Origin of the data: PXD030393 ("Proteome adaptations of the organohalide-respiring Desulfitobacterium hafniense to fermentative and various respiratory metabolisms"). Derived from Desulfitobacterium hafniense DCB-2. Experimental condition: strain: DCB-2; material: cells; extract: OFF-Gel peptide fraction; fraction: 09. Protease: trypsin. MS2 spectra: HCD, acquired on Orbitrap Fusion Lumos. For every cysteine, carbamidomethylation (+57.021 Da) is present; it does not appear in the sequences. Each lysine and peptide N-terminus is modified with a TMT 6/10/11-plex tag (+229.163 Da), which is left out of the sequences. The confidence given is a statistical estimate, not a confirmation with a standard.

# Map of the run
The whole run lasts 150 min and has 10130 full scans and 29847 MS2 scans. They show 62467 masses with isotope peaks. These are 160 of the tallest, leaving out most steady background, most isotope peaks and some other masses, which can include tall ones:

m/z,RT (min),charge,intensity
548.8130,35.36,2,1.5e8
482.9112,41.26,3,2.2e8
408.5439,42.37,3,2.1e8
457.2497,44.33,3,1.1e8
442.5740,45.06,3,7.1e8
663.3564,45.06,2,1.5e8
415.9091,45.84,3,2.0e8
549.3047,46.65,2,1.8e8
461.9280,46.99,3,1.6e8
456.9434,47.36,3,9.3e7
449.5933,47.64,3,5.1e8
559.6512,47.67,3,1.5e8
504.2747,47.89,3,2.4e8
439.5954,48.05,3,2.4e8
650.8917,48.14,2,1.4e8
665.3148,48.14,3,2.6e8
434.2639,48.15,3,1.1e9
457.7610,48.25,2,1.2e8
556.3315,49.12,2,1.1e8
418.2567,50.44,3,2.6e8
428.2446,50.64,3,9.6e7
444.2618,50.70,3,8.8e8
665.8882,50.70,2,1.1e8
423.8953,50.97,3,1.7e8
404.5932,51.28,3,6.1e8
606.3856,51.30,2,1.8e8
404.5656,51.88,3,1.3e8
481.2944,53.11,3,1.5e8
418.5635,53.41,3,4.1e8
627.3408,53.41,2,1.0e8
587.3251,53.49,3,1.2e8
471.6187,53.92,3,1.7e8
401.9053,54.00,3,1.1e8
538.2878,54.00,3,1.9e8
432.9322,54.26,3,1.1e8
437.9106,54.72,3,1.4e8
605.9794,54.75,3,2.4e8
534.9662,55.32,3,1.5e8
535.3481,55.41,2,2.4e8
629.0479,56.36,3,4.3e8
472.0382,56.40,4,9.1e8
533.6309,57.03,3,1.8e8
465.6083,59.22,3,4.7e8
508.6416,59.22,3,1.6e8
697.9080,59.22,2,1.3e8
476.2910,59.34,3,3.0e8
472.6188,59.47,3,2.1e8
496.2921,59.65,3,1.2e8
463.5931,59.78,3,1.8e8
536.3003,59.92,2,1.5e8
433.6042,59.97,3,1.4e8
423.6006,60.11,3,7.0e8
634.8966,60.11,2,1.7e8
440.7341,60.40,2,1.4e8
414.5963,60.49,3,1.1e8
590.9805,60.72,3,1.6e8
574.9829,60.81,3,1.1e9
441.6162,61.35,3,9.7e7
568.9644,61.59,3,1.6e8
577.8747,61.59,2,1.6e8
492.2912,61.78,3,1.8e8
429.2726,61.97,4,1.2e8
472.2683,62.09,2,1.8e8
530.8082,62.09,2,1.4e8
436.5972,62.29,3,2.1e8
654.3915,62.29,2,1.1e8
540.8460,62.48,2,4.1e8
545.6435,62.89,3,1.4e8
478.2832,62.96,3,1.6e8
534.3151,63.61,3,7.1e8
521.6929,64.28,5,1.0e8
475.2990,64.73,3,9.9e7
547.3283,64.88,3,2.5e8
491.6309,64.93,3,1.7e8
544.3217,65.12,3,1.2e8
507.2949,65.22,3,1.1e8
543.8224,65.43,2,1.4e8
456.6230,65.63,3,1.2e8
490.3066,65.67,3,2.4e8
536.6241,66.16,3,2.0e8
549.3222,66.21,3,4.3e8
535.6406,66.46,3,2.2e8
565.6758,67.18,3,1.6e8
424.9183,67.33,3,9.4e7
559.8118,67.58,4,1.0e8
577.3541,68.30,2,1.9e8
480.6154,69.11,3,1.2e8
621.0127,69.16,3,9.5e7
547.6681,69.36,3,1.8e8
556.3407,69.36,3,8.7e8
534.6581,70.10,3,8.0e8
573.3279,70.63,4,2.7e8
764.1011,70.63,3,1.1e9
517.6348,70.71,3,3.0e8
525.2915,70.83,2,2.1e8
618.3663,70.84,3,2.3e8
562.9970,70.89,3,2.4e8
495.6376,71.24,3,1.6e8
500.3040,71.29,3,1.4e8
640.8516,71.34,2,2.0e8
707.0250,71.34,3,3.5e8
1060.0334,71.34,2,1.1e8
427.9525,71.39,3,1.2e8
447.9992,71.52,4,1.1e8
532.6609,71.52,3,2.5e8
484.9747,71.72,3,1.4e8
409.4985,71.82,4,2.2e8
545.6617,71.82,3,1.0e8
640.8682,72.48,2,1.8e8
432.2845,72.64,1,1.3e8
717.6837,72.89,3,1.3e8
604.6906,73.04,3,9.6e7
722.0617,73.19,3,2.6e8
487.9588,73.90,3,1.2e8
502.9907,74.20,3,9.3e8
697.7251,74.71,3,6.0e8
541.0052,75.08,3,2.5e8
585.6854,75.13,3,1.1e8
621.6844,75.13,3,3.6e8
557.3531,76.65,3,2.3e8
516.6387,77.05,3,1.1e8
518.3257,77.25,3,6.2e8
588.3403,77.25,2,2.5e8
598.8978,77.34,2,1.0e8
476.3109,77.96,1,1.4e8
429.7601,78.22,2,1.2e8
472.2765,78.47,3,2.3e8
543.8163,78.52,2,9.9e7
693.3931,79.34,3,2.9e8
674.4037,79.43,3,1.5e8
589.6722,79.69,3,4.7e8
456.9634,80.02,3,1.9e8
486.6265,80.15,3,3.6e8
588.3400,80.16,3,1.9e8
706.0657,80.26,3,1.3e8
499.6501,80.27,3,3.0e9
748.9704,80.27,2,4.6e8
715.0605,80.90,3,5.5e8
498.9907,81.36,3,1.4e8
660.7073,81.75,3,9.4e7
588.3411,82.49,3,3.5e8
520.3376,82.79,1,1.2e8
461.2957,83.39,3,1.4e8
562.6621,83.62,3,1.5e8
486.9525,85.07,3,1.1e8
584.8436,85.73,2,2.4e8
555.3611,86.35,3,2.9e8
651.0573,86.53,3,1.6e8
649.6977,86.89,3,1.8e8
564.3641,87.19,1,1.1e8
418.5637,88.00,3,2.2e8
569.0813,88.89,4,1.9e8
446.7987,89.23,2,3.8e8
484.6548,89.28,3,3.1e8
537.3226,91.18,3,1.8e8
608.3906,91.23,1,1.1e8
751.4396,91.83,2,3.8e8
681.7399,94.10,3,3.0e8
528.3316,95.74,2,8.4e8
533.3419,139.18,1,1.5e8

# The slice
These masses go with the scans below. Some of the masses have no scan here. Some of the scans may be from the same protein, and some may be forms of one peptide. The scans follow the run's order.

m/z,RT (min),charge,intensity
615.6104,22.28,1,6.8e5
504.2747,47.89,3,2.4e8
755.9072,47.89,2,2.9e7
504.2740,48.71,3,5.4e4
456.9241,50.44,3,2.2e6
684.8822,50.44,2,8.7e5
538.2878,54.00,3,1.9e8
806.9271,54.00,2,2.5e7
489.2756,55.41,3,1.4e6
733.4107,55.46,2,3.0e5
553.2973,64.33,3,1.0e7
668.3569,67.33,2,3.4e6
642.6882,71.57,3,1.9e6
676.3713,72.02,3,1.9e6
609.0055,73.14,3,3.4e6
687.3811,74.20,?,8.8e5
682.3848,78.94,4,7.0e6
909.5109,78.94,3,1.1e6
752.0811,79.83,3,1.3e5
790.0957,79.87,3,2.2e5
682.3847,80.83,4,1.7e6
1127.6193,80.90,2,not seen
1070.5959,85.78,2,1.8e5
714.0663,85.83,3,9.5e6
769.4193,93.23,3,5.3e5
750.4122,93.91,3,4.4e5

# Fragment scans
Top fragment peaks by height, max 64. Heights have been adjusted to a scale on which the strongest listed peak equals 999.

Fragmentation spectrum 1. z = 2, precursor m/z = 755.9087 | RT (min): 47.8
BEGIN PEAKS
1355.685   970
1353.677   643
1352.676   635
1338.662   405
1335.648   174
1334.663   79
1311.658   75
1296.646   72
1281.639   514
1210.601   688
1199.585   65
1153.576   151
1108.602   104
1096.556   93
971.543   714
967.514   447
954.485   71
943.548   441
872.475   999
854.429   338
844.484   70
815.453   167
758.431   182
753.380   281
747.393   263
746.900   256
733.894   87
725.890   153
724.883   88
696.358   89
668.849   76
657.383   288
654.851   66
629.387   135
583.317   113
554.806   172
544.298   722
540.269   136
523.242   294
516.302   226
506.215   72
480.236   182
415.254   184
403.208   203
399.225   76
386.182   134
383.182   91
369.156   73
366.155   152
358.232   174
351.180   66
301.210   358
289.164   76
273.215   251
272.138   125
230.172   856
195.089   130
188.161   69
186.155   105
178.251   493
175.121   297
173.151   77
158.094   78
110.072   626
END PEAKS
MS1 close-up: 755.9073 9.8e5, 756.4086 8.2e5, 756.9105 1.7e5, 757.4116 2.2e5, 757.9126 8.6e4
Candidate: AGGEITGGVHGGNR, probability 99%
Explained peaks:
110.072 → Imm-H
158.094 → y1-NH3+
175.121 → y1+
195.089 → internal HG
230.172 → cleaved tag
272.138 → y2-NH3+
273.215 → a1+
289.164 → y2+
301.210 → b1+
351.180 → internal GGVH
358.232 → b2+
366.155 → internal HGGN
386.182 → y4-NH3+
403.208 → y4+
415.254 → b3+
516.302 → a4+
523.242 → y5-NH3+
540.269 → y5+
544.298 → b4+
554.806 → b10++
583.317 → b11++
629.387 → a5+
657.383 → b5+
668.849 → b13++
696.358 → y7+
746.900 → precursor-H2O++
747.393 → precursor-NH3++
753.380 → y8+
758.431 → b6+
815.453 → b7+
844.484 → a8+
854.429 → y9+
872.475 → b8+
943.548 → a9+
967.514 → y10+
971.543 → b9+
1096.556 → y11+
1108.602 → b10+
1153.576 → y12+
1210.601 → y13+

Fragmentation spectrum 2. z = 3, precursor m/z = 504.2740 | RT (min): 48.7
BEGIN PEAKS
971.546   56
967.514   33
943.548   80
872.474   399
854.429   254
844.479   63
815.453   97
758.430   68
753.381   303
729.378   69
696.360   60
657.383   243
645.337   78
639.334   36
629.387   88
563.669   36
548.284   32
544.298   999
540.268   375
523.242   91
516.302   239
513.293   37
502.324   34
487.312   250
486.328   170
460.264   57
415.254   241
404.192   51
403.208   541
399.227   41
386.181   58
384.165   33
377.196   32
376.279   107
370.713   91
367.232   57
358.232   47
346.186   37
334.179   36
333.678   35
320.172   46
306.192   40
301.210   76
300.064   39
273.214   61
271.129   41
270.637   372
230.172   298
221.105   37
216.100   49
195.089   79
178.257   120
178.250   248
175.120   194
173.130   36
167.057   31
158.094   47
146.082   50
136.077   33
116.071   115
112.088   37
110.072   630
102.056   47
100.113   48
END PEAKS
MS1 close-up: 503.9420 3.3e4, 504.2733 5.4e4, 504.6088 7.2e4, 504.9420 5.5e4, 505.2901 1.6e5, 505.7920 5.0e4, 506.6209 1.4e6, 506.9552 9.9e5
The same neutral mass as scan 1, in a different charge state. The peaks in common include that scan's b9+, y1+, y4+, y5+, y7+, y8+, y9+ and y10+.
Candidate: AGGEITGGVHGGNR, probability 99%
Explained peaks:
102.056 → Imm-E
110.072 → Imm-H
112.088 → Imm-R-NH3
158.094 → y1-NH3+
175.120 → y1+
195.089 → internal HG
216.100 → internal TGG
230.172 → cleaved tag
270.637 → y5++
273.214 → a1+
301.210 → b1+
320.172 → y6++
346.186 → y3+
358.232 → b2+
377.196 → y8++
386.181 → y4-NH3+
403.208 → y4+
415.254 → b3+
516.302 → a4+
523.242 → y5-NH3+
540.268 → y5+
544.298 → b4+
629.387 → a5+
639.334 → y6+
657.383 → b5+
696.360 → y7+
753.381 → y8+
758.430 → b6+
815.453 → b7+
844.479 → a8+
854.429 → y9+
872.474 → b8+
943.548 → a9+
967.514 → y10+
971.546 → b9+

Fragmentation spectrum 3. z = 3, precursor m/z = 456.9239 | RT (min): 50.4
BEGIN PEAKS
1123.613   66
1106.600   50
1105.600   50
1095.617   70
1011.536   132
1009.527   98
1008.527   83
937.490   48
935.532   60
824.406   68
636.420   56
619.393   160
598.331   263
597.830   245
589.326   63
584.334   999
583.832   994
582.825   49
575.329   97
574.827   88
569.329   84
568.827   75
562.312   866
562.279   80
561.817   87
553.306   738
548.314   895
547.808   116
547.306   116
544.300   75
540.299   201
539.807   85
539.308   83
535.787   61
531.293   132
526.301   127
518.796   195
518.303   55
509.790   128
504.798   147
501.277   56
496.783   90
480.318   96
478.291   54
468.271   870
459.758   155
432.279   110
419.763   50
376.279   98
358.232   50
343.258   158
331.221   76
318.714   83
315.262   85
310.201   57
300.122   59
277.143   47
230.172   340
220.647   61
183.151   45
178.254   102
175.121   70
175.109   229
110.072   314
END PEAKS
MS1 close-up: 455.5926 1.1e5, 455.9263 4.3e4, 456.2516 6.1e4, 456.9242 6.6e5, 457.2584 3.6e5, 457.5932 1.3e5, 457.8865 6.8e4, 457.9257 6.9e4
Candidate: IHRPSDTSAVG, probability 99%
Explained peaks:
110.072 → Imm-H
175.109 → y2+
230.172 → cleaved tag
300.122 → internal PSD
310.201 → b3-NH3++
315.262 → a1+
318.714 → b3++
343.258 → b1+
358.232 → b4-H2O++
459.758 → b6-NH3++
468.271 → b6++
480.318 → b2+
509.790 → b7-H2O++
518.796 → b7++
553.306 → b8-H2O++
562.312 → b8++
597.830 → b9++
598.331 → b9++ M+1
619.393 → b3-NH3+
636.420 → b3+
935.532 → b6+
1095.617 → a8+
1105.600 → b8-H2O+
1106.600 → b8-H2O+ M+1
1123.613 → b8+

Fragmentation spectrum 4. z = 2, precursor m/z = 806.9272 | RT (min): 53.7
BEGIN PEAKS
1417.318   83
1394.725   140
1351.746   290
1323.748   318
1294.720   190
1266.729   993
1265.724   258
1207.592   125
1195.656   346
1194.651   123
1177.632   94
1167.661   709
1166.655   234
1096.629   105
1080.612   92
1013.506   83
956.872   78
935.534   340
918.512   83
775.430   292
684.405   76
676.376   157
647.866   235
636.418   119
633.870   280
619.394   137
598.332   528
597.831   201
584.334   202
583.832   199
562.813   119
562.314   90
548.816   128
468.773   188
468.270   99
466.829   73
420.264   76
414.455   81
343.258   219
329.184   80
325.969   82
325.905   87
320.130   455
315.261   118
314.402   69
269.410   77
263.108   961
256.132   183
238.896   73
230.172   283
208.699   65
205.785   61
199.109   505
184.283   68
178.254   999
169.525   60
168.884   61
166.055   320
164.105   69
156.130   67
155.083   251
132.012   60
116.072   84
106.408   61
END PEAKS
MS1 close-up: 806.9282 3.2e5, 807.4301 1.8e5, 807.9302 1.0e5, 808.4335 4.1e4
Relative to scan 3, the neutral mass is about 244.09 Da heavier. Shared peaks include scan 3's b1+, b3+, b6+, b6++, b8++ and b9++.
Candidate: IHRPSDTSAVGPM[+15.9949], probability 99%
Explained peaks:
166.055 → y1+
199.109 → y2-CH4SO+
230.172 → cleaved tag
256.132 → y3-CH4SO+
263.108 → y2+
315.261 → a1+
320.130 → y3+
343.258 → b1+
468.270 → b6++
562.314 → b8++
562.813 → b8++ M+1
597.831 → b9++
619.394 → b3-NH3+
636.418 → b3+
918.512 → b6-NH3+
935.534 → b6+
1166.655 → a9+
1177.632 → b9-NH3+
1194.651 → b9+

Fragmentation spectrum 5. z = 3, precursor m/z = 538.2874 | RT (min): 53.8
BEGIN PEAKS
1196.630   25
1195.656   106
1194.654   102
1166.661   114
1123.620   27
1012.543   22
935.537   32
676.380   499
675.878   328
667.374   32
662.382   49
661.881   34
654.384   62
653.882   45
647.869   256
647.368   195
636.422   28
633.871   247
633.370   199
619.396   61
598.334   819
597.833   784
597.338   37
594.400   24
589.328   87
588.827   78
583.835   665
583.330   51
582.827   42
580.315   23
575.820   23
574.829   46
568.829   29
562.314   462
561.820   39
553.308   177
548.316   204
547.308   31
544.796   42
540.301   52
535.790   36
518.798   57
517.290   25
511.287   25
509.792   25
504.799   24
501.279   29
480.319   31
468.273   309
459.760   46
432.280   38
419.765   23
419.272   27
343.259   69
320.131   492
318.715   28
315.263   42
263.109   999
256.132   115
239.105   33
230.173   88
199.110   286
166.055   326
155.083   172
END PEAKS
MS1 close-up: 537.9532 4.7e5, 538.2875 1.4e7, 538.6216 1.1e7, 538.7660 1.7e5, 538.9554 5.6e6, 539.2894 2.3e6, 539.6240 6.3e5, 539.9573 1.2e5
The same neutral mass as scan 4, at another charge and at about the same time. The peaks in common include that scan's b6+, b6++, b8++, b9+, b9++, y1+, y2+ and y3+.
Candidate: IHRPSDTSAVGPM[+15.9949], probability 99%
Explained peaks:
155.083 → internal GP
166.055 → y1+
199.110 → y2-CH4SO+
230.173 → cleaved tag
256.132 → y3-CH4SO+
263.109 → y2+
315.263 → a1+
318.715 → b3++
320.131 → y3+
343.259 → b1+
459.760 → b6-NH3++
468.273 → b6++
480.319 → b2+
509.792 → b7-H2O++
518.798 → b7++
553.308 → b8-H2O++
562.314 → b8++
588.827 → b9-H2O++
589.328 → b9-H2O++ M+1
597.833 → b9++
598.334 → b9++ M+1
619.396 → b3-NH3+
636.422 → b3+
647.368 → b10++
647.869 → b10++ M+1
675.878 → b11++
676.380 → b11++ M+1
935.537 → b6+
1123.620 → b8+
1166.661 → a9+
1194.654 → b9+
1195.656 → b9+ M+1

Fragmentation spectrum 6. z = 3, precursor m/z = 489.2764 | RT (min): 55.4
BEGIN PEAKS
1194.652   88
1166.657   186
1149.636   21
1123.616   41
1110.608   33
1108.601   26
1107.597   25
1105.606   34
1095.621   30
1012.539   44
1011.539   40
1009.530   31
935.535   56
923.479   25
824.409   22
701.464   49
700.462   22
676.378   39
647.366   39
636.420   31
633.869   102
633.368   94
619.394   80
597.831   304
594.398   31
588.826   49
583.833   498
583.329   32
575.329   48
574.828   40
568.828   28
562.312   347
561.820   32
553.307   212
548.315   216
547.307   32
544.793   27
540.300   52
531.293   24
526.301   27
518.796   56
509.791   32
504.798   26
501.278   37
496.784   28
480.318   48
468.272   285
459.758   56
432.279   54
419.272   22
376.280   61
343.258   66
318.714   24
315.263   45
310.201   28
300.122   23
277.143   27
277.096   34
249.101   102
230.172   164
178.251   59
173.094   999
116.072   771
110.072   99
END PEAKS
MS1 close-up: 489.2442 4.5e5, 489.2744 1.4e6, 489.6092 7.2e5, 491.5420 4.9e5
Compared with scan 3, this peptide measures about 97.06 Da heavier. Recurring here: scan 3's b3+, b3++, b6+, b6++, b7++, b8+, b8++ and b9++.
Candidate: IHRPSDTSAVGP, probability 99%
Explained peaks:
110.072 → Imm-H
116.072 → y1+
173.094 → y2+
230.172 → cleaved tag
300.122 → internal PSD
310.201 → b3-NH3++
315.263 → a1+
318.714 → b3++
343.258 → b1+
459.758 → b6-NH3++
468.272 → b6++
480.318 → b2+
509.791 → b7-H2O++
518.796 → b7++
553.307 → b8-H2O++
562.312 → b8++
588.826 → b9-H2O++
597.831 → b9++
619.394 → b3-NH3+
636.420 → b3+
647.366 → b10++
935.535 → b6+
1095.621 → a8+
1105.606 → b8-H2O+
1123.616 → b8+
1166.657 → a9+
1194.652 → b9+

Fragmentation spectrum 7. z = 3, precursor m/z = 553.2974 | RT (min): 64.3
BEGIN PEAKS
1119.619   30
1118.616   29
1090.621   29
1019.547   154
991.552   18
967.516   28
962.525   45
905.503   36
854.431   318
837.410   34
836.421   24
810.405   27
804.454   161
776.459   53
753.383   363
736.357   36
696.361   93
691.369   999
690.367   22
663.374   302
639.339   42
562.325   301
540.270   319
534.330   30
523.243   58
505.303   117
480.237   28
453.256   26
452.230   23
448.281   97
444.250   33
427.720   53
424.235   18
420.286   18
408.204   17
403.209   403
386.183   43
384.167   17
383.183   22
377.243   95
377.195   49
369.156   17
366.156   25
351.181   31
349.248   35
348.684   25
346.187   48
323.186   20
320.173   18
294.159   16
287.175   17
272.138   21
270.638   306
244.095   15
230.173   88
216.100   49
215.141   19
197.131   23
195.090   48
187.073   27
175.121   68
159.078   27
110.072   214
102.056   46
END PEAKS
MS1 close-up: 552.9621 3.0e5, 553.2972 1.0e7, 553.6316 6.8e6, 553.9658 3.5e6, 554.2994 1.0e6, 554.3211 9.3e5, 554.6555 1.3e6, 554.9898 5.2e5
Compared with scan 1, the neutral mass is about 147.07 Da heavier. The peaks in common include that scan's y1+, y4+, y5+, y7+, y8+, y9+ and y10+. Moved by the same mass: scan 1's b1+ to 448.281 (b2+ here), b2+ to 505.303 (b3+ here), b3+ to 562.325 (b4+ here), b4+ to 691.369 (b5+ here), b5+ to 804.454 (b6+ here).
Candidate: FAGGEITGGVHGGNR, probability 99%
Explained peaks:
102.056 → Imm-E
110.072 → Imm-H
159.078 → internal TG
175.121 → y1+
187.073 → internal GE
195.090 → internal HG
197.131 → internal IT-H2O
215.141 → internal IT
216.100 → internal TGG
230.173 → cleaved tag
244.095 → internal GGE
270.638 → y5++
272.138 → y2-NH3+
294.159 → internal GVH
320.173 → y6++
346.187 → y3+
348.684 → y7++
349.248 → a1+
351.181 → internal GGVH
366.156 → internal HGGN
377.195 → y8++
377.243 → b1+
386.183 → y4-NH3+
403.209 → y4+
420.286 → a2+
427.720 → y9++
448.281 → b2+
505.303 → b3+
523.243 → y5-NH3+
534.330 → a4+
540.270 → y5+
562.325 → b4+
639.339 → y6+
663.374 → a5+
691.369 → b5+
696.361 → y7+
736.357 → y8-NH3+
753.383 → y8+
776.459 → a6+
804.454 → b6+
836.421 → y9-H2O+
837.410 → y9-NH3+
854.431 → y9+
905.503 → b7+
962.525 → b8+
967.516 → y10+
991.552 → a9+
1019.547 → b9+
1090.621 → a10+
1118.616 → b10+
1119.619 → b10+ M+1

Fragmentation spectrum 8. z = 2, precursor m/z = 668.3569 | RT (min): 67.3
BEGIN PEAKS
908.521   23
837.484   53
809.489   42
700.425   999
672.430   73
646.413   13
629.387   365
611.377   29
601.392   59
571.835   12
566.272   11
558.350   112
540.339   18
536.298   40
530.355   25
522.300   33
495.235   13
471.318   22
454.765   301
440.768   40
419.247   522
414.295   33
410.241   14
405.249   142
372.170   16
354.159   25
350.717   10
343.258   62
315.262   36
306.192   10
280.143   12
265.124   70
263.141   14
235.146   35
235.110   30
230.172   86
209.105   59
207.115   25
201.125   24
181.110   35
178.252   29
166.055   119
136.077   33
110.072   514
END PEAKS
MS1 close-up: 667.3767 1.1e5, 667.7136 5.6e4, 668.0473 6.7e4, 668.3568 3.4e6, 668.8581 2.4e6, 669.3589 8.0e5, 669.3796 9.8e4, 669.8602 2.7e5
Candidate: IAGSAAHAYVM[+15.9949], probability 99%
Explained peaks:
110.072 → Imm-H
136.077 → Imm-Y
166.055 → y1+
181.110 → internal AH-CO
201.125 → y2-CH4SO+
207.115 → internal AY-CO
209.105 → internal AH
230.172 → cleaved tag
235.110 → internal AY
235.146 → internal YV-CO
263.141 → internal YV
265.124 → y2+
280.143 → internal AAH
315.262 → a1+
343.258 → b1+
372.170 → internal HAY
410.241 → b7-H2O++
414.295 → b2+
419.247 → b7++
454.765 → b8++
471.318 → b3+
530.355 → a4+
536.298 → b9++
540.339 → b4-H2O+
558.350 → b4+
601.392 → a5+
611.377 → b5-H2O+
629.387 → b5+
672.430 → a6+
700.425 → b6+
809.489 → a7+
837.484 → b7+
908.521 → b8+

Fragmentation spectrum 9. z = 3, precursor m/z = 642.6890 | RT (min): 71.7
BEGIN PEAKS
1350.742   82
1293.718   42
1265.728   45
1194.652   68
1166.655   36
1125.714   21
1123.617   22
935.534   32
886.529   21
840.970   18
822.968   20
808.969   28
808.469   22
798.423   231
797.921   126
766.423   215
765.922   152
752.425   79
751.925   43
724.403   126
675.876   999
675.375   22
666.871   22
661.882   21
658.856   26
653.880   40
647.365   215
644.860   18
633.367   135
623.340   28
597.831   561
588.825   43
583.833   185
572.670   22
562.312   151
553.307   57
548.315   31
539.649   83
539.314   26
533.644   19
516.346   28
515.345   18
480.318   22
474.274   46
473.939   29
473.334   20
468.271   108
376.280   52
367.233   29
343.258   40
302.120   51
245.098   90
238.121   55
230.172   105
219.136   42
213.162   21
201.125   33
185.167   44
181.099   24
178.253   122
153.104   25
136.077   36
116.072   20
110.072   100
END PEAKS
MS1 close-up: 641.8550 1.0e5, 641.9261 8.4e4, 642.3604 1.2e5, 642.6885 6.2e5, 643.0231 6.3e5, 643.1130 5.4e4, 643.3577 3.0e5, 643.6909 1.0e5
Relative to scan 5, this peptide measures about 313.20 Da heavier. Shared peaks include scan 5's b6+, b6++, b8+, b8++, b9+, b9++, b10++ and b11++.
Candidate: IHRPSDTSAVGPM[+15.9949]LVT, probability 95%
Explained peaks:
110.072 → Imm-H
185.167 → internal LV-CO
201.125 → y2-H2O+
213.162 → internal LV
219.136 → y2+
230.172 → cleaved tag
245.098 → internal PM[+15.9949]
302.120 → internal GPM[+15.9949]
343.258 → b1+
468.271 → b6++
480.318 → b2+
553.307 → b8-H2O++
562.312 → b8++
588.825 → b9-H2O++
597.831 → b9++
647.365 → b10++
666.871 → b11-H2O++
675.876 → b11++
724.403 → b12++
797.921 → b13++
798.423 → b13++ M+1
935.534 → b6+
1123.617 → b8+
1166.655 → a9+
1194.652 → b9+
1265.728 → a10+
1293.718 → b10+
1350.742 → b11+

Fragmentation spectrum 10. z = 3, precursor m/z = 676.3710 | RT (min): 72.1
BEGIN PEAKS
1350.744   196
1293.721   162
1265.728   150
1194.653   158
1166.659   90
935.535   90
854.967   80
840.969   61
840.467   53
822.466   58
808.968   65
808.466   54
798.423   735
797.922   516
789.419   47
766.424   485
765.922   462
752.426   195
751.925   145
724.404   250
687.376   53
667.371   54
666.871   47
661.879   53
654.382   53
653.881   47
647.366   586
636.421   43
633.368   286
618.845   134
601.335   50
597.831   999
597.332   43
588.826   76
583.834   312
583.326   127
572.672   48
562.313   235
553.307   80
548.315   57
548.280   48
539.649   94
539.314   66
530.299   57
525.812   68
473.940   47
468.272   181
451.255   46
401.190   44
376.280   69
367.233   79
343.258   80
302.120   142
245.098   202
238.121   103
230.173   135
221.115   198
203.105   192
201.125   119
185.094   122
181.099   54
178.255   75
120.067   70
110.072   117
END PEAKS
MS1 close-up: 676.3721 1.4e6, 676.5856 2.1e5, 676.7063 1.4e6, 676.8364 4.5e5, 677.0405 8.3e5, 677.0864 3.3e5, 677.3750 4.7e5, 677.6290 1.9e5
Against scan 9, the neutral mass is about 101.05 Da heavier. Recurring here: scan 9's b8++, b9+, b9++, b10+, b10++, b11+, b12++ and b13++.
Candidate: IHRPSDTSAVGPM[+15.9949]LVTT, probability 98%
Explained peaks:
110.072 → Imm-H
120.067 → y1+
185.094 → internal PS
201.125 → internal VT
203.105 → y2-H2O+
221.115 → y2+
230.173 → cleaved tag
245.098 → internal PM[+15.9949]
302.120 → internal GPM[+15.9949]
343.258 → b1+
401.190 → internal VGPM[+15.9949]
468.272 → b6++
553.307 → b8-H2O++
562.313 → b8++
588.826 → b9-H2O++
597.831 → b9++
636.421 → b3+
647.366 → b10++
666.871 → b11-H2O++
667.371 → b11-H2O++ M+1
724.404 → b12++
797.922 → b13++
798.423 → b13++ M+1
935.535 → b6+
1166.659 → a9+
1194.653 → b9+
1265.728 → a10+
1293.721 → b10+
1350.744 → b11+

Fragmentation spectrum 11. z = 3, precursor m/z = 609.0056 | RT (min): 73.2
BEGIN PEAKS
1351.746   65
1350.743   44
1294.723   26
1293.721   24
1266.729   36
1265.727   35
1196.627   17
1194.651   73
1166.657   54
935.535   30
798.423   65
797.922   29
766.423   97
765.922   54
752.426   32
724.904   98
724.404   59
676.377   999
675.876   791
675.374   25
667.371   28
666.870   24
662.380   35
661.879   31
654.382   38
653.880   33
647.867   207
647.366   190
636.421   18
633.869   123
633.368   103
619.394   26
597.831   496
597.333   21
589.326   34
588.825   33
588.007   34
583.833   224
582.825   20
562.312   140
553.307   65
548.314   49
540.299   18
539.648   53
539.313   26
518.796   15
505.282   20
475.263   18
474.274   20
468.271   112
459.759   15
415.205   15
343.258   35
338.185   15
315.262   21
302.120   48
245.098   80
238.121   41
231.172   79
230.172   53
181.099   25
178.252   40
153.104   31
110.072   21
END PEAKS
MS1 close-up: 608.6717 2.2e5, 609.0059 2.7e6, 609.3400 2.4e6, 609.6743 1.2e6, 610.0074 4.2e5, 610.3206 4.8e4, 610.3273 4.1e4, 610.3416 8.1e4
Against scan 9, this peptide measures about 101.05 Da lighter. Recurring here: scan 9's b9+, b9++, b10+, b10++, b11+, b11++, b12++ and b13++.
Candidate: IHRPSDTSAVGPM[+15.9949]LV, probability 98%
Explained peaks:
110.072 → Imm-H
230.172 → cleaved tag
231.172 → y2+
245.098 → internal PM[+15.9949]
302.120 → internal GPM[+15.9949]
315.262 → a1+
343.258 → b1+
415.205 → internal GPM[+15.9949]L
459.759 → b6-NH3++
468.271 → b6++
475.263 → y4+
518.796 → b7++
553.307 → b8-H2O++
562.312 → b8++
588.825 → b9-H2O++
589.326 → b9-H2O++ M+1
597.831 → b9++
619.394 → b3-NH3+
636.421 → b3+
647.366 → b10++
647.867 → b10++ M+1
666.870 → b11-H2O++
667.371 → b11-H2O++ M+1
675.876 → b11++
676.377 → b11++ M+1
724.404 → b12++
724.904 → b12++ M+1
797.922 → b13++
935.535 → b6+
1166.657 → a9+
1194.651 → b9+
1265.727 → a10+
1266.729 → a10+ M+1
1293.721 → b10+
1294.723 → b10+ M+1
1350.743 → b11+
1351.746 → b11+ M+1

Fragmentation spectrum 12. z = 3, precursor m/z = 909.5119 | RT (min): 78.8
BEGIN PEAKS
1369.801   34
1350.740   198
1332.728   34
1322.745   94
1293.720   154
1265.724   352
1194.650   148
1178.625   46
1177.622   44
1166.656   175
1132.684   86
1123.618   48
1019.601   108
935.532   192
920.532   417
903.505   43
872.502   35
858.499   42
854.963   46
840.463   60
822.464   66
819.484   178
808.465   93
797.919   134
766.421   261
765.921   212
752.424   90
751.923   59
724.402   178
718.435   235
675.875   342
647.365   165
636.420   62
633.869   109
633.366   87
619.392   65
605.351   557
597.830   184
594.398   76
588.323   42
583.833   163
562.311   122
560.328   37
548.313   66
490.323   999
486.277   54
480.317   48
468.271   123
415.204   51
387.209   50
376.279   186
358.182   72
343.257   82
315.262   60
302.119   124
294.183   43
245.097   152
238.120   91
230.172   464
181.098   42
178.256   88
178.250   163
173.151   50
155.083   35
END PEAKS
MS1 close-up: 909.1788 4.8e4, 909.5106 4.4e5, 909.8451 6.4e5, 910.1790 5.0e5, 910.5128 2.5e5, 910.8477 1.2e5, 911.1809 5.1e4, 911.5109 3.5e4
Compared with scan 10, this peptide measures about 699.42 Da heavier. The peaks in common include scan 10's b8++, b9+, b9++, b10+, b10++, b11+, b12++ and b13++. Shifted by that mass: that scan's y1+ to 819.484 (y5+ here), y2+ to 920.532 (y6+ here).
Candidate: IHRPSDTSAVGPM[+15.9949]LVTTLN[+0.9840]NK, probability 98%
Explained peaks:
155.083 → internal GP
230.172 → cleaved tag
245.097 → internal PM[+15.9949]
302.119 → internal GPM[+15.9949]
315.262 → a1+
343.257 → b1+
358.182 → internal PM[+15.9949]L
376.279 → y1+
415.204 → internal GPM[+15.9949]L
468.271 → b6++
480.317 → b2+
490.323 → y2+
562.311 → b8++
588.323 → y3-NH3+
597.830 → b9++
605.351 → y3+
619.392 → b3-NH3+
636.420 → b3+
647.365 → b10++
675.875 → b11++
718.435 → y4+
724.402 → b12++
797.919 → b13++
819.484 → y5+
903.505 → precursor-H2O+++
920.532 → y6+
935.532 → b6+
1019.601 → y7+
1123.618 → b8+
1132.684 → y8+
1166.656 → a9+
1177.622 → b9-NH3+
1178.625 → b9-NH3+ M+1
1194.650 → b9+
1265.724 → a10+
1293.720 → b10+
1322.745 → a11+
1332.728 → b11-H2O+
1350.740 → b11+
1369.801 → y11-CH4SO+

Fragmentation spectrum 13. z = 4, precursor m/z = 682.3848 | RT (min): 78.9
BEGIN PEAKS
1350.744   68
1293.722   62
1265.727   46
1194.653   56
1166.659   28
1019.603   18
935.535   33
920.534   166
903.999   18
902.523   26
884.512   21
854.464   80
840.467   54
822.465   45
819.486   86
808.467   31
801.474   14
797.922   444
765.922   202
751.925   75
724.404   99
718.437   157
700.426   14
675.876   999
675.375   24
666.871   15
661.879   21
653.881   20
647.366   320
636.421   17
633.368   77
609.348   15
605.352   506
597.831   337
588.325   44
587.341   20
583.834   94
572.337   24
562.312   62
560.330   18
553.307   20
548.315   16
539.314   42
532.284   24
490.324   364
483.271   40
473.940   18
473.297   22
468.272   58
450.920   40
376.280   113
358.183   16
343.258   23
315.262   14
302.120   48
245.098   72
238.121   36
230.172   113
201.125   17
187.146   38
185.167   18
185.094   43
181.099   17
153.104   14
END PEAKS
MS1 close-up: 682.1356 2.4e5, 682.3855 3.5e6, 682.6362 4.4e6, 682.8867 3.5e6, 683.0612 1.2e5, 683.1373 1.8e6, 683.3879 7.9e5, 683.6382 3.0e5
The same neutral mass as scan 12, in a different charge state and at about the same time. The peaks in common include that scan's b13++, y1+, y2+, y3+, y4+, y5+, y6+ and y7+.
Candidate: IHRPSDTSAVGPM[+15.9949]LVTTLN[+0.9840]NK, probability 95%
Explained peaks:
185.094 → internal PS
201.125 → internal VT
230.172 → cleaved tag
245.098 → internal PM[+15.9949]
302.120 → internal GPM[+15.9949]
315.262 → a1+
343.258 → b1+
358.183 → internal PM[+15.9949]L
376.280 → y1+
450.920 → b11+++
468.272 → b6++
473.297 → y2-NH3+
483.271 → b12+++
490.324 → y2+
532.284 → b13+++
553.307 → b8-H2O++
562.312 → b8++
587.341 → y3-H2O+
588.325 → y3-NH3+
597.831 → b9++
605.352 → y3+
636.421 → b3+
647.366 → b10++
666.871 → b11-H2O++
675.876 → b11++
700.426 → y4-H2O+
718.437 → y4+
724.404 → b12++
797.922 → b13++
801.474 → y5-H2O+
819.486 → y5+
854.464 → b14++
902.523 → y6-H2O+
903.999 → b15++
920.534 → y6+
935.535 → b6+
1019.603 → y7+
1166.659 → a9+
1194.653 → b9+
1265.727 → a10+
1293.722 → b10+
1350.744 → b11+

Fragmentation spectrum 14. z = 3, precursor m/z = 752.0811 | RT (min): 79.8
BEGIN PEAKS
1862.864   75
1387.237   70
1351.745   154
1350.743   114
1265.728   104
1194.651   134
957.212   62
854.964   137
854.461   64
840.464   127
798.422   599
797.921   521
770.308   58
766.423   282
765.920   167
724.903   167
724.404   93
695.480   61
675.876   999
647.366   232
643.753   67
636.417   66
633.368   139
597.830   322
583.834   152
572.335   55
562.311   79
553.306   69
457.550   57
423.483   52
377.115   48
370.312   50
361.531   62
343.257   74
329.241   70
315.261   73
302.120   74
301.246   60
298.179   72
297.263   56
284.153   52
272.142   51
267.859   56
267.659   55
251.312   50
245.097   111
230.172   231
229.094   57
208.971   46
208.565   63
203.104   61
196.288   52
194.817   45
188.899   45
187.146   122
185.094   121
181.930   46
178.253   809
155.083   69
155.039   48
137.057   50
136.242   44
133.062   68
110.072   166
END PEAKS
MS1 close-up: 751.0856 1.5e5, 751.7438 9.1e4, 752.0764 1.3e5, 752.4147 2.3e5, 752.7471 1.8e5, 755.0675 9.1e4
Relative to scan 10, this peptide measures about 227.13 Da heavier. Recurring here: scan 10's b3+, b8++, b9+, b9++, b10++, b11+, b12++ and b13++.
Candidate: IHRPSDTSAVGPM[+15.9949]LVTTLN, probability 98%
Explained peaks:
110.072 → Imm-H
133.062 → y1+
230.172 → cleaved tag
302.120 → internal GPM[+15.9949]
315.261 → a1+
343.257 → b1+
553.306 → b8-H2O++
562.311 → b8++
597.830 → b9++
636.417 → b3+
647.366 → b10++
675.876 → b11++
724.404 → b12++
797.921 → b13++
798.422 → b13++ M+1
854.461 → b14++
1194.651 → b9+
1350.743 → b11+
1351.745 → b11+ M+1

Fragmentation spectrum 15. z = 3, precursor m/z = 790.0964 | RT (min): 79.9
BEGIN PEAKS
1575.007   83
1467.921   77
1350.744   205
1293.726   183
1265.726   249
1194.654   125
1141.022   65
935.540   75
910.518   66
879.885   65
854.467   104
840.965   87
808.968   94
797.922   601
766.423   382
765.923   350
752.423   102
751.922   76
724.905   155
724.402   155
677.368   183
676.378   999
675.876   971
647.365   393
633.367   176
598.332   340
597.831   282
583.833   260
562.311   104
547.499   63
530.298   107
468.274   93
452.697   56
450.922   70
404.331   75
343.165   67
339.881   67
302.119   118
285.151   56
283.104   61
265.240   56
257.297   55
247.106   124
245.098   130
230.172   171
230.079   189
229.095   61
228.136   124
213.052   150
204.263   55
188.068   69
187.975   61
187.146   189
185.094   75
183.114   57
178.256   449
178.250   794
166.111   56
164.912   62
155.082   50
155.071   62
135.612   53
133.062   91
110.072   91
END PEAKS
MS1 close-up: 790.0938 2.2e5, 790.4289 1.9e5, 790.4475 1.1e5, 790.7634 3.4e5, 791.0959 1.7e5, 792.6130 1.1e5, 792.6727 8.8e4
Relative to scan 14, the neutral mass is about 114.05 Da heavier. Recurring here: that scan's b9++, b10++, b11+, b11++, b12++, b13++, b14++ and y1+.
Candidate: IHRPSDTSAVGPM[+15.9949]LVTTLNN, probability 98%
Explained peaks:
110.072 → Imm-H
133.062 → y1+
228.136 → internal AVG
229.095 → y2-H2O+
230.079 → y2-NH3+
230.172 → cleaved tag
247.106 → y2+
302.119 → internal GPM[+15.9949]
343.165 → y3-NH3+
468.274 → b6++
562.311 → b8++
597.831 → b9++
598.332 → b9++ M+1
647.365 → b10++
675.876 → b11++
676.378 → b11++ M+1
724.402 → b12++
724.905 → b12++ M+1
797.922 → b13++
854.467 → b14++
935.540 → b6+
1194.654 → b9+
1265.726 → a10+
1293.726 → b10+
1350.744 → b11+

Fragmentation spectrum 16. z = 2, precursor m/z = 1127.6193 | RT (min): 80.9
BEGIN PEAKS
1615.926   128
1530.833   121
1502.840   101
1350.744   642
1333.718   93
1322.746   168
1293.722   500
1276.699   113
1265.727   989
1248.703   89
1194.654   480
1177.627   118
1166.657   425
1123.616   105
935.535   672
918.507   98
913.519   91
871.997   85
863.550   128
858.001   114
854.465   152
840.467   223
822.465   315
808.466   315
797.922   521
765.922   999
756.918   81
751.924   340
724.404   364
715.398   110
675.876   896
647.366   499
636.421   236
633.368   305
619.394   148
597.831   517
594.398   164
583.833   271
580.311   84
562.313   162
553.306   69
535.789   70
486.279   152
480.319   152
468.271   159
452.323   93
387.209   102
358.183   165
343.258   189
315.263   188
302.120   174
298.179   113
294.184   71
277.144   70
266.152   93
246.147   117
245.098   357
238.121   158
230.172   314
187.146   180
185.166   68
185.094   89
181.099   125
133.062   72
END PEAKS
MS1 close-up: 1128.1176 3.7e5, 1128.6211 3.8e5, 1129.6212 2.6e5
The same neutral mass as scan 14, at another charge. The peaks in common include that scan's b9++, b10++, b11+, b11++, b12++, b13++, b14++ and y1+.
Candidate: IHRPSDTSAVGPM[+15.9949]LVTTLN, probability 98%
Explained peaks:
133.062 → y1+
185.094 → internal PS
230.172 → cleaved tag
245.098 → internal PM[+15.9949]
246.147 → y2+
302.120 → internal GPM[+15.9949]
315.263 → a1+
343.258 → b1+
358.183 → internal PM[+15.9949]L
452.323 → a2+
480.319 → b2+
597.831 → b9++
619.394 → b3-NH3+
636.421 → b3+
647.366 → b10++
675.876 → b11++
715.398 → b12-H2O++
724.404 → b12++
797.922 → b13++
854.465 → b14++
918.507 → b6-NH3+
935.535 → b6+
1123.616 → b8+
1166.657 → a9+
1177.627 → b9-NH3+
1194.654 → b9+
1265.727 → a10+
1276.699 → b10-NH3+
1293.722 → b10+
1322.746 → a11+
1333.718 → b11-NH3+
1350.744 → b11+
1530.833 → b13-CH4SO+

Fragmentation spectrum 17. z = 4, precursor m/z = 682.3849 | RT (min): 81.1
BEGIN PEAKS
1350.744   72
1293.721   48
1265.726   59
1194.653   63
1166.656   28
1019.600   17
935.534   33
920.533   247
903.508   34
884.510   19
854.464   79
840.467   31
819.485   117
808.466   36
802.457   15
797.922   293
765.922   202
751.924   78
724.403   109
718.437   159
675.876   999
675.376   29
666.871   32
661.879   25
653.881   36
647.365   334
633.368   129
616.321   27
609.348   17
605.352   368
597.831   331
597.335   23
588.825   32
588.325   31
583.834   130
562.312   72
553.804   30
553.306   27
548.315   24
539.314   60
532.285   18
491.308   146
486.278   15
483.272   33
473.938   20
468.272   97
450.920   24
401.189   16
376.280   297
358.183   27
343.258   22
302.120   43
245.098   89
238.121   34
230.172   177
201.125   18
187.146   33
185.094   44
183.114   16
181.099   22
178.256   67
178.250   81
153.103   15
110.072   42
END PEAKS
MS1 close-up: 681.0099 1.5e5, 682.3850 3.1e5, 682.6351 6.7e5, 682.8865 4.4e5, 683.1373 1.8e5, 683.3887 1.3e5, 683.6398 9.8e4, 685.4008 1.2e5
Same precursor as scan 13, but 2 min later. A modification may sit on another residue here, which would move the fragments between the two sites. Shared peaks include that scan's b13+++, b14++, y1+, y3+, y4+, y5+, y6+ and y7+.
Candidate: IHRPSDTSAVGPM[+15.9949]LVTTLNN[+0.9840]K, probability 95%
Explained peaks:
110.072 → Imm-H
183.114 → internal VT-H2O
185.094 → internal PS
201.125 → internal VT
230.172 → cleaved tag
245.098 → internal PM[+15.9949]
302.120 → internal GPM[+15.9949]
343.258 → b1+
358.183 → internal PM[+15.9949]L
376.280 → y1+
401.189 → internal VGPM[+15.9949]
450.920 → b11+++
468.272 → b6++
483.272 → b12+++
491.308 → y2+
532.285 → b13+++
553.306 → b8-H2O++
553.804 → b8-NH3++
562.312 → b8++
588.325 → y3-NH3+
588.825 → b9-H2O++
597.831 → b9++
605.352 → y3+
647.365 → b10++
666.871 → b11-H2O++
675.876 → b11++
718.437 → y4+
724.403 → b12++
797.922 → b13++
802.457 → y13++
819.485 → y5+
854.464 → b14++
903.508 → y6-NH3+
920.533 → y6+
935.534 → b6+
1019.600 → y7+
1166.656 → a9+
1194.653 → b9+
1265.726 → a10+
1293.721 → b10+
1350.744 → b11+

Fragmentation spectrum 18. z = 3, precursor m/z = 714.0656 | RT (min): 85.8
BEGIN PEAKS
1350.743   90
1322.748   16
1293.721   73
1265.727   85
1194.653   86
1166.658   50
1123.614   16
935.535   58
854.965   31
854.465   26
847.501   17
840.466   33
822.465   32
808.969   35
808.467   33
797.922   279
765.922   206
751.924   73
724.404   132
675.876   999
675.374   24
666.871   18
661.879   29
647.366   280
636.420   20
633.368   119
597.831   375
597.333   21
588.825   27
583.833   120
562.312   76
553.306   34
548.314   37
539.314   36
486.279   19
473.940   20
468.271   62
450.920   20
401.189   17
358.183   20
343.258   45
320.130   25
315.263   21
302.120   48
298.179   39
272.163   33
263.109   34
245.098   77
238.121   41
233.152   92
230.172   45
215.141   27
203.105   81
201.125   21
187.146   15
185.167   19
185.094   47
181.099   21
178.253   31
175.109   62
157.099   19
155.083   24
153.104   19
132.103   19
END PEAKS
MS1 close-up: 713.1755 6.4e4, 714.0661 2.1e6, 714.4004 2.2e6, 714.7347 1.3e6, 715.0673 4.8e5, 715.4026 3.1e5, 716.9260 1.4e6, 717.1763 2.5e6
Compared with scan 10, the neutral mass is about 113.08 Da heavier. Shared peaks include scan 10's b8++, b9+, b9++, b10+, b10++, b11+, b12++ and b13++. Moved by the same mass: scan 10's y1+ to 233.152 (y2+ here).
Candidate: IHRPSDTSAVGPM[+15.9949]LVTTL, probability 98%
Explained peaks:
132.103 → y1+
155.083 → internal GP
157.099 → internal VG
175.109 → internal TT-CO
185.094 → internal PS
201.125 → internal VT
203.105 → internal TT
215.141 → y2-H2O+
230.172 → cleaved tag
233.152 → y2+
245.098 → internal PM[+15.9949]
302.120 → internal GPM[+15.9949]
315.263 → a1+
343.258 → b1+
358.183 → internal PM[+15.9949]L
401.189 → internal VGPM[+15.9949]
468.271 → b6++
553.306 → b8-H2O++
562.312 → b8++
588.825 → b9-H2O++
597.831 → b9++
636.420 → b3+
647.366 → b10++
666.871 → b11-H2O++
675.374 → y6-H2O+
675.876 → b11++
724.404 → b12++
797.922 → b13++
854.465 → b14++
854.965 → b14++ M+1
935.535 → b6+
1123.614 → b8+
1166.658 → a9+
1194.653 → b9+
1265.727 → a10+
1293.721 → b10+
1322.748 → a11+
1350.743 → b11+

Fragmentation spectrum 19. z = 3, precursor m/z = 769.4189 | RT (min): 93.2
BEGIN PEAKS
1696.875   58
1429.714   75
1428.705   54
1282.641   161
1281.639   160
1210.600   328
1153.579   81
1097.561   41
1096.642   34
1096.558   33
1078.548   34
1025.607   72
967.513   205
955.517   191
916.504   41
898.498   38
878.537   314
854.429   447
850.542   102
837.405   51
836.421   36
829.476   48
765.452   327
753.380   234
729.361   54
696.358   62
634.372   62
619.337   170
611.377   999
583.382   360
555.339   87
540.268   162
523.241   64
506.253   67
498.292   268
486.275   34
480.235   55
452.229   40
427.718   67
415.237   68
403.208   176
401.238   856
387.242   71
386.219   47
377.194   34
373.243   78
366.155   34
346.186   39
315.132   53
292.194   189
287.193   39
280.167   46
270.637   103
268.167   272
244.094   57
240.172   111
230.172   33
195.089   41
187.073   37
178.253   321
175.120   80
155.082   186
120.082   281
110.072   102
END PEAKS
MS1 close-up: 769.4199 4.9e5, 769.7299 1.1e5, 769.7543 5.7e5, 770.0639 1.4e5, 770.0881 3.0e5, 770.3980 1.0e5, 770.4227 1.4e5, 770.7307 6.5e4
Against scan 7, the neutral mass is about 648.36 Da heavier. Recurring here: scan 7's y5+, y5++, y7+, y8+, y8++, y9+, y9++ and y10+. Moved by the same mass: that scan's b1+ to 1025.607 (b8+ here), b2+ to 1096.642 (b9+ here).
Candidate: GNPIPGLFAGGEITGGVHGGNR, probability 99%
Explained peaks:
110.072 → Imm-H
120.082 → Imm-F
155.082 → internal PG
175.120 → y1+
187.073 → internal GE
195.089 → internal HG
230.172 → cleaved tag
244.094 → internal GGE
268.167 → internal IPG
270.637 → y5++
287.193 → b1+
315.132 → internal AGGE
346.186 → y3+
366.155 → internal HGGN
373.243 → a2+
377.194 → y8++
401.238 → b2+
403.208 → y4+
415.237 → internal PGLF
427.718 → y9++
486.275 → internal PGLFA
498.292 → b3+
523.241 → y5-NH3+
540.268 → y5+
583.382 → a4+
611.377 → b4+
696.358 → y7+
753.380 → y8+
765.452 → b6+
836.421 → y9-H2O+
837.405 → y9-NH3+
850.542 → a7+
854.429 → y9+
878.537 → b7+
967.513 → y10+
1025.607 → b8+
1078.548 → y11-H2O+
1096.558 → y11+
1096.642 → b9+
1097.561 → y11+ M+1
1153.579 → y12+
1210.600 → y13+
1281.639 → y14+
1282.641 → y14+ M+1
1428.705 → y15+
1429.714 → y15+ M+1

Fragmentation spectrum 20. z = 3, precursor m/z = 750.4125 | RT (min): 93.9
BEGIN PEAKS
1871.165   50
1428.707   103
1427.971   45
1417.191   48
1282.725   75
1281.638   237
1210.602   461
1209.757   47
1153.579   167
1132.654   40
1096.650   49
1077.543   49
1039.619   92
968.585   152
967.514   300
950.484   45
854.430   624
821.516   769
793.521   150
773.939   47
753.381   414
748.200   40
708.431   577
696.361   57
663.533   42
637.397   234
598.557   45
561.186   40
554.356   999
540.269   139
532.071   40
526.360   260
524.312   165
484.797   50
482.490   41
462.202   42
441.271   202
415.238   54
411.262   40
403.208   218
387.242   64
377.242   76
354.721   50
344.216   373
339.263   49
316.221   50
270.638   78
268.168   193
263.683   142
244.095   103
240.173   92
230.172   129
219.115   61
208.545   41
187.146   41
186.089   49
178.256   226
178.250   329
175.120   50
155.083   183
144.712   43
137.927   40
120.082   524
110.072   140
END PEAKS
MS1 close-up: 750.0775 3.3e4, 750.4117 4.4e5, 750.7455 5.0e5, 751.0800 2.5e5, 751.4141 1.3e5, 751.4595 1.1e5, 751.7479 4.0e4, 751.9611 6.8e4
Compared with scan 19, this peptide measures about 57.02 Da lighter. The peaks in common include that scan's y7+, y8+, y9+, y10+, y12+, y13+, y14+ and y15+. Moved by the same mass: scan 19's b2+ to 344.216 (b1+ here), b3+ to 441.271 (b2+ here), b4+ to 554.356 (b3+ here), b6+ to 708.431 (b5+ here), b7+ to 821.516 (b6+ here).
Candidate: NPIPGLFAGGEITGGVHGGNR, probability 99%
Explained peaks:
110.072 → Imm-H
120.082 → Imm-F
155.083 → internal PG
175.120 → y1+
186.089 → internal AGG
219.115 → internal FA
230.172 → cleaved tag
244.095 → internal GGE
268.168 → internal IPG
270.638 → y5++
316.221 → a1+
344.216 → b1+
403.208 → y4+
415.238 → internal PGLF
441.271 → b2+
526.360 → a3+
540.269 → y5+
554.356 → b3+
696.361 → y7+
708.431 → b5+
753.381 → y8+
793.521 → a6+
821.516 → b6+
854.430 → y9+
950.484 → y10-NH3+
967.514 → y10+
968.585 → b7+
1039.619 → b8+
1096.650 → b9+
1153.579 → y12+
1210.602 → y13+
1281.638 → y14+
1428.707 → y15+

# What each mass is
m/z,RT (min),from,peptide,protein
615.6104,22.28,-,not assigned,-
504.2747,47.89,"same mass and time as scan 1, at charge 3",AGGEITGGVHGGNR,Urocanate reductase (B8FUP4)
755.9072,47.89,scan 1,AGGEITGGVHGGNR,Urocanate reductase (B8FUP4)
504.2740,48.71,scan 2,AGGEITGGVHGGNR,Urocanate reductase (B8FUP4)
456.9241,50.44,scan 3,IHRPSDTSAVG,Urocanate reductase (B8FUP4)
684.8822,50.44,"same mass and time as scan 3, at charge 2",IHRPSDTSAVG,Urocanate reductase (B8FUP4)
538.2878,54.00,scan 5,IHRPSDTSAVGPM[+15.9949],Urocanate reductase (B8FUP4)
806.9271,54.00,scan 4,IHRPSDTSAVGPM[+15.9949],Urocanate reductase (B8FUP4)
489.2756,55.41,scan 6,IHRPSDTSAVGP,Urocanate reductase (B8FUP4)
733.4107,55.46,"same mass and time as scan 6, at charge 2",IHRPSDTSAVGP,Urocanate reductase (B8FUP4)
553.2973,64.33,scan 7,FAGGEITGGVHGGNR,Urocanate reductase (B8FUP4)
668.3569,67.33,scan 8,IAGSAAHAYVM[+15.9949],Urocanate reductase (B8FUP4)
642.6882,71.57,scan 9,IHRPSDTSAVGPM[+15.9949]LVT,Urocanate reductase (B8FUP4)
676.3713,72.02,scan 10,IHRPSDTSAVGPM[+15.9949]LVTT,Urocanate reductase (B8FUP4)
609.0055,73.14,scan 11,IHRPSDTSAVGPM[+15.9949]LV,Urocanate reductase (B8FUP4)
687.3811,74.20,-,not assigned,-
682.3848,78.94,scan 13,IHRPSDTSAVGPM[+15.9949]LVTTLN[+0.9840]NK,Urocanate reductase (B8FUP4)
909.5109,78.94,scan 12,IHRPSDTSAVGPM[+15.9949]LVTTLN[+0.9840]NK,Urocanate reductase (B8FUP4)
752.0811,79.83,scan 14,IHRPSDTSAVGPM[+15.9949]LVTTLN,Urocanate reductase (B8FUP4)
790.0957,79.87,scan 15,IHRPSDTSAVGPM[+15.9949]LVTTLNN,Urocanate reductase (B8FUP4)
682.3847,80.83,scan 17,IHRPSDTSAVGPM[+15.9949]LVTTLNN[+0.9840]K,Urocanate reductase (B8FUP4)
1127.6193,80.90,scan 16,IHRPSDTSAVGPM[+15.9949]LVTTLN,Urocanate reductase (B8FUP4)
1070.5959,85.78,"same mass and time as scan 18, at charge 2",IHRPSDTSAVGPM[+15.9949]LVTTL,Urocanate reductase (B8FUP4)
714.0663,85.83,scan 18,IHRPSDTSAVGPM[+15.9949]LVTTL,Urocanate reductase (B8FUP4)
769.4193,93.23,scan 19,GNPIPGLFAGGEITGGVHGGNR,Urocanate reductase (B8FUP4)
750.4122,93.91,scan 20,NPIPGLFAGGEITGGVHGGNR,Urocanate reductase (B8FUP4)

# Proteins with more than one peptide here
- Scans 1, 2, 3, 4, 5, 6, 7, 8, 9, 10, 11, 12, 13, 14, 15, 16, 17, 18, 19 and 20: 15 peptides of Urocanate reductase (Dhaf_4309, B8FUP4). These scans cover residues 161-181, 439-460 and 475-485 of its 598 residues.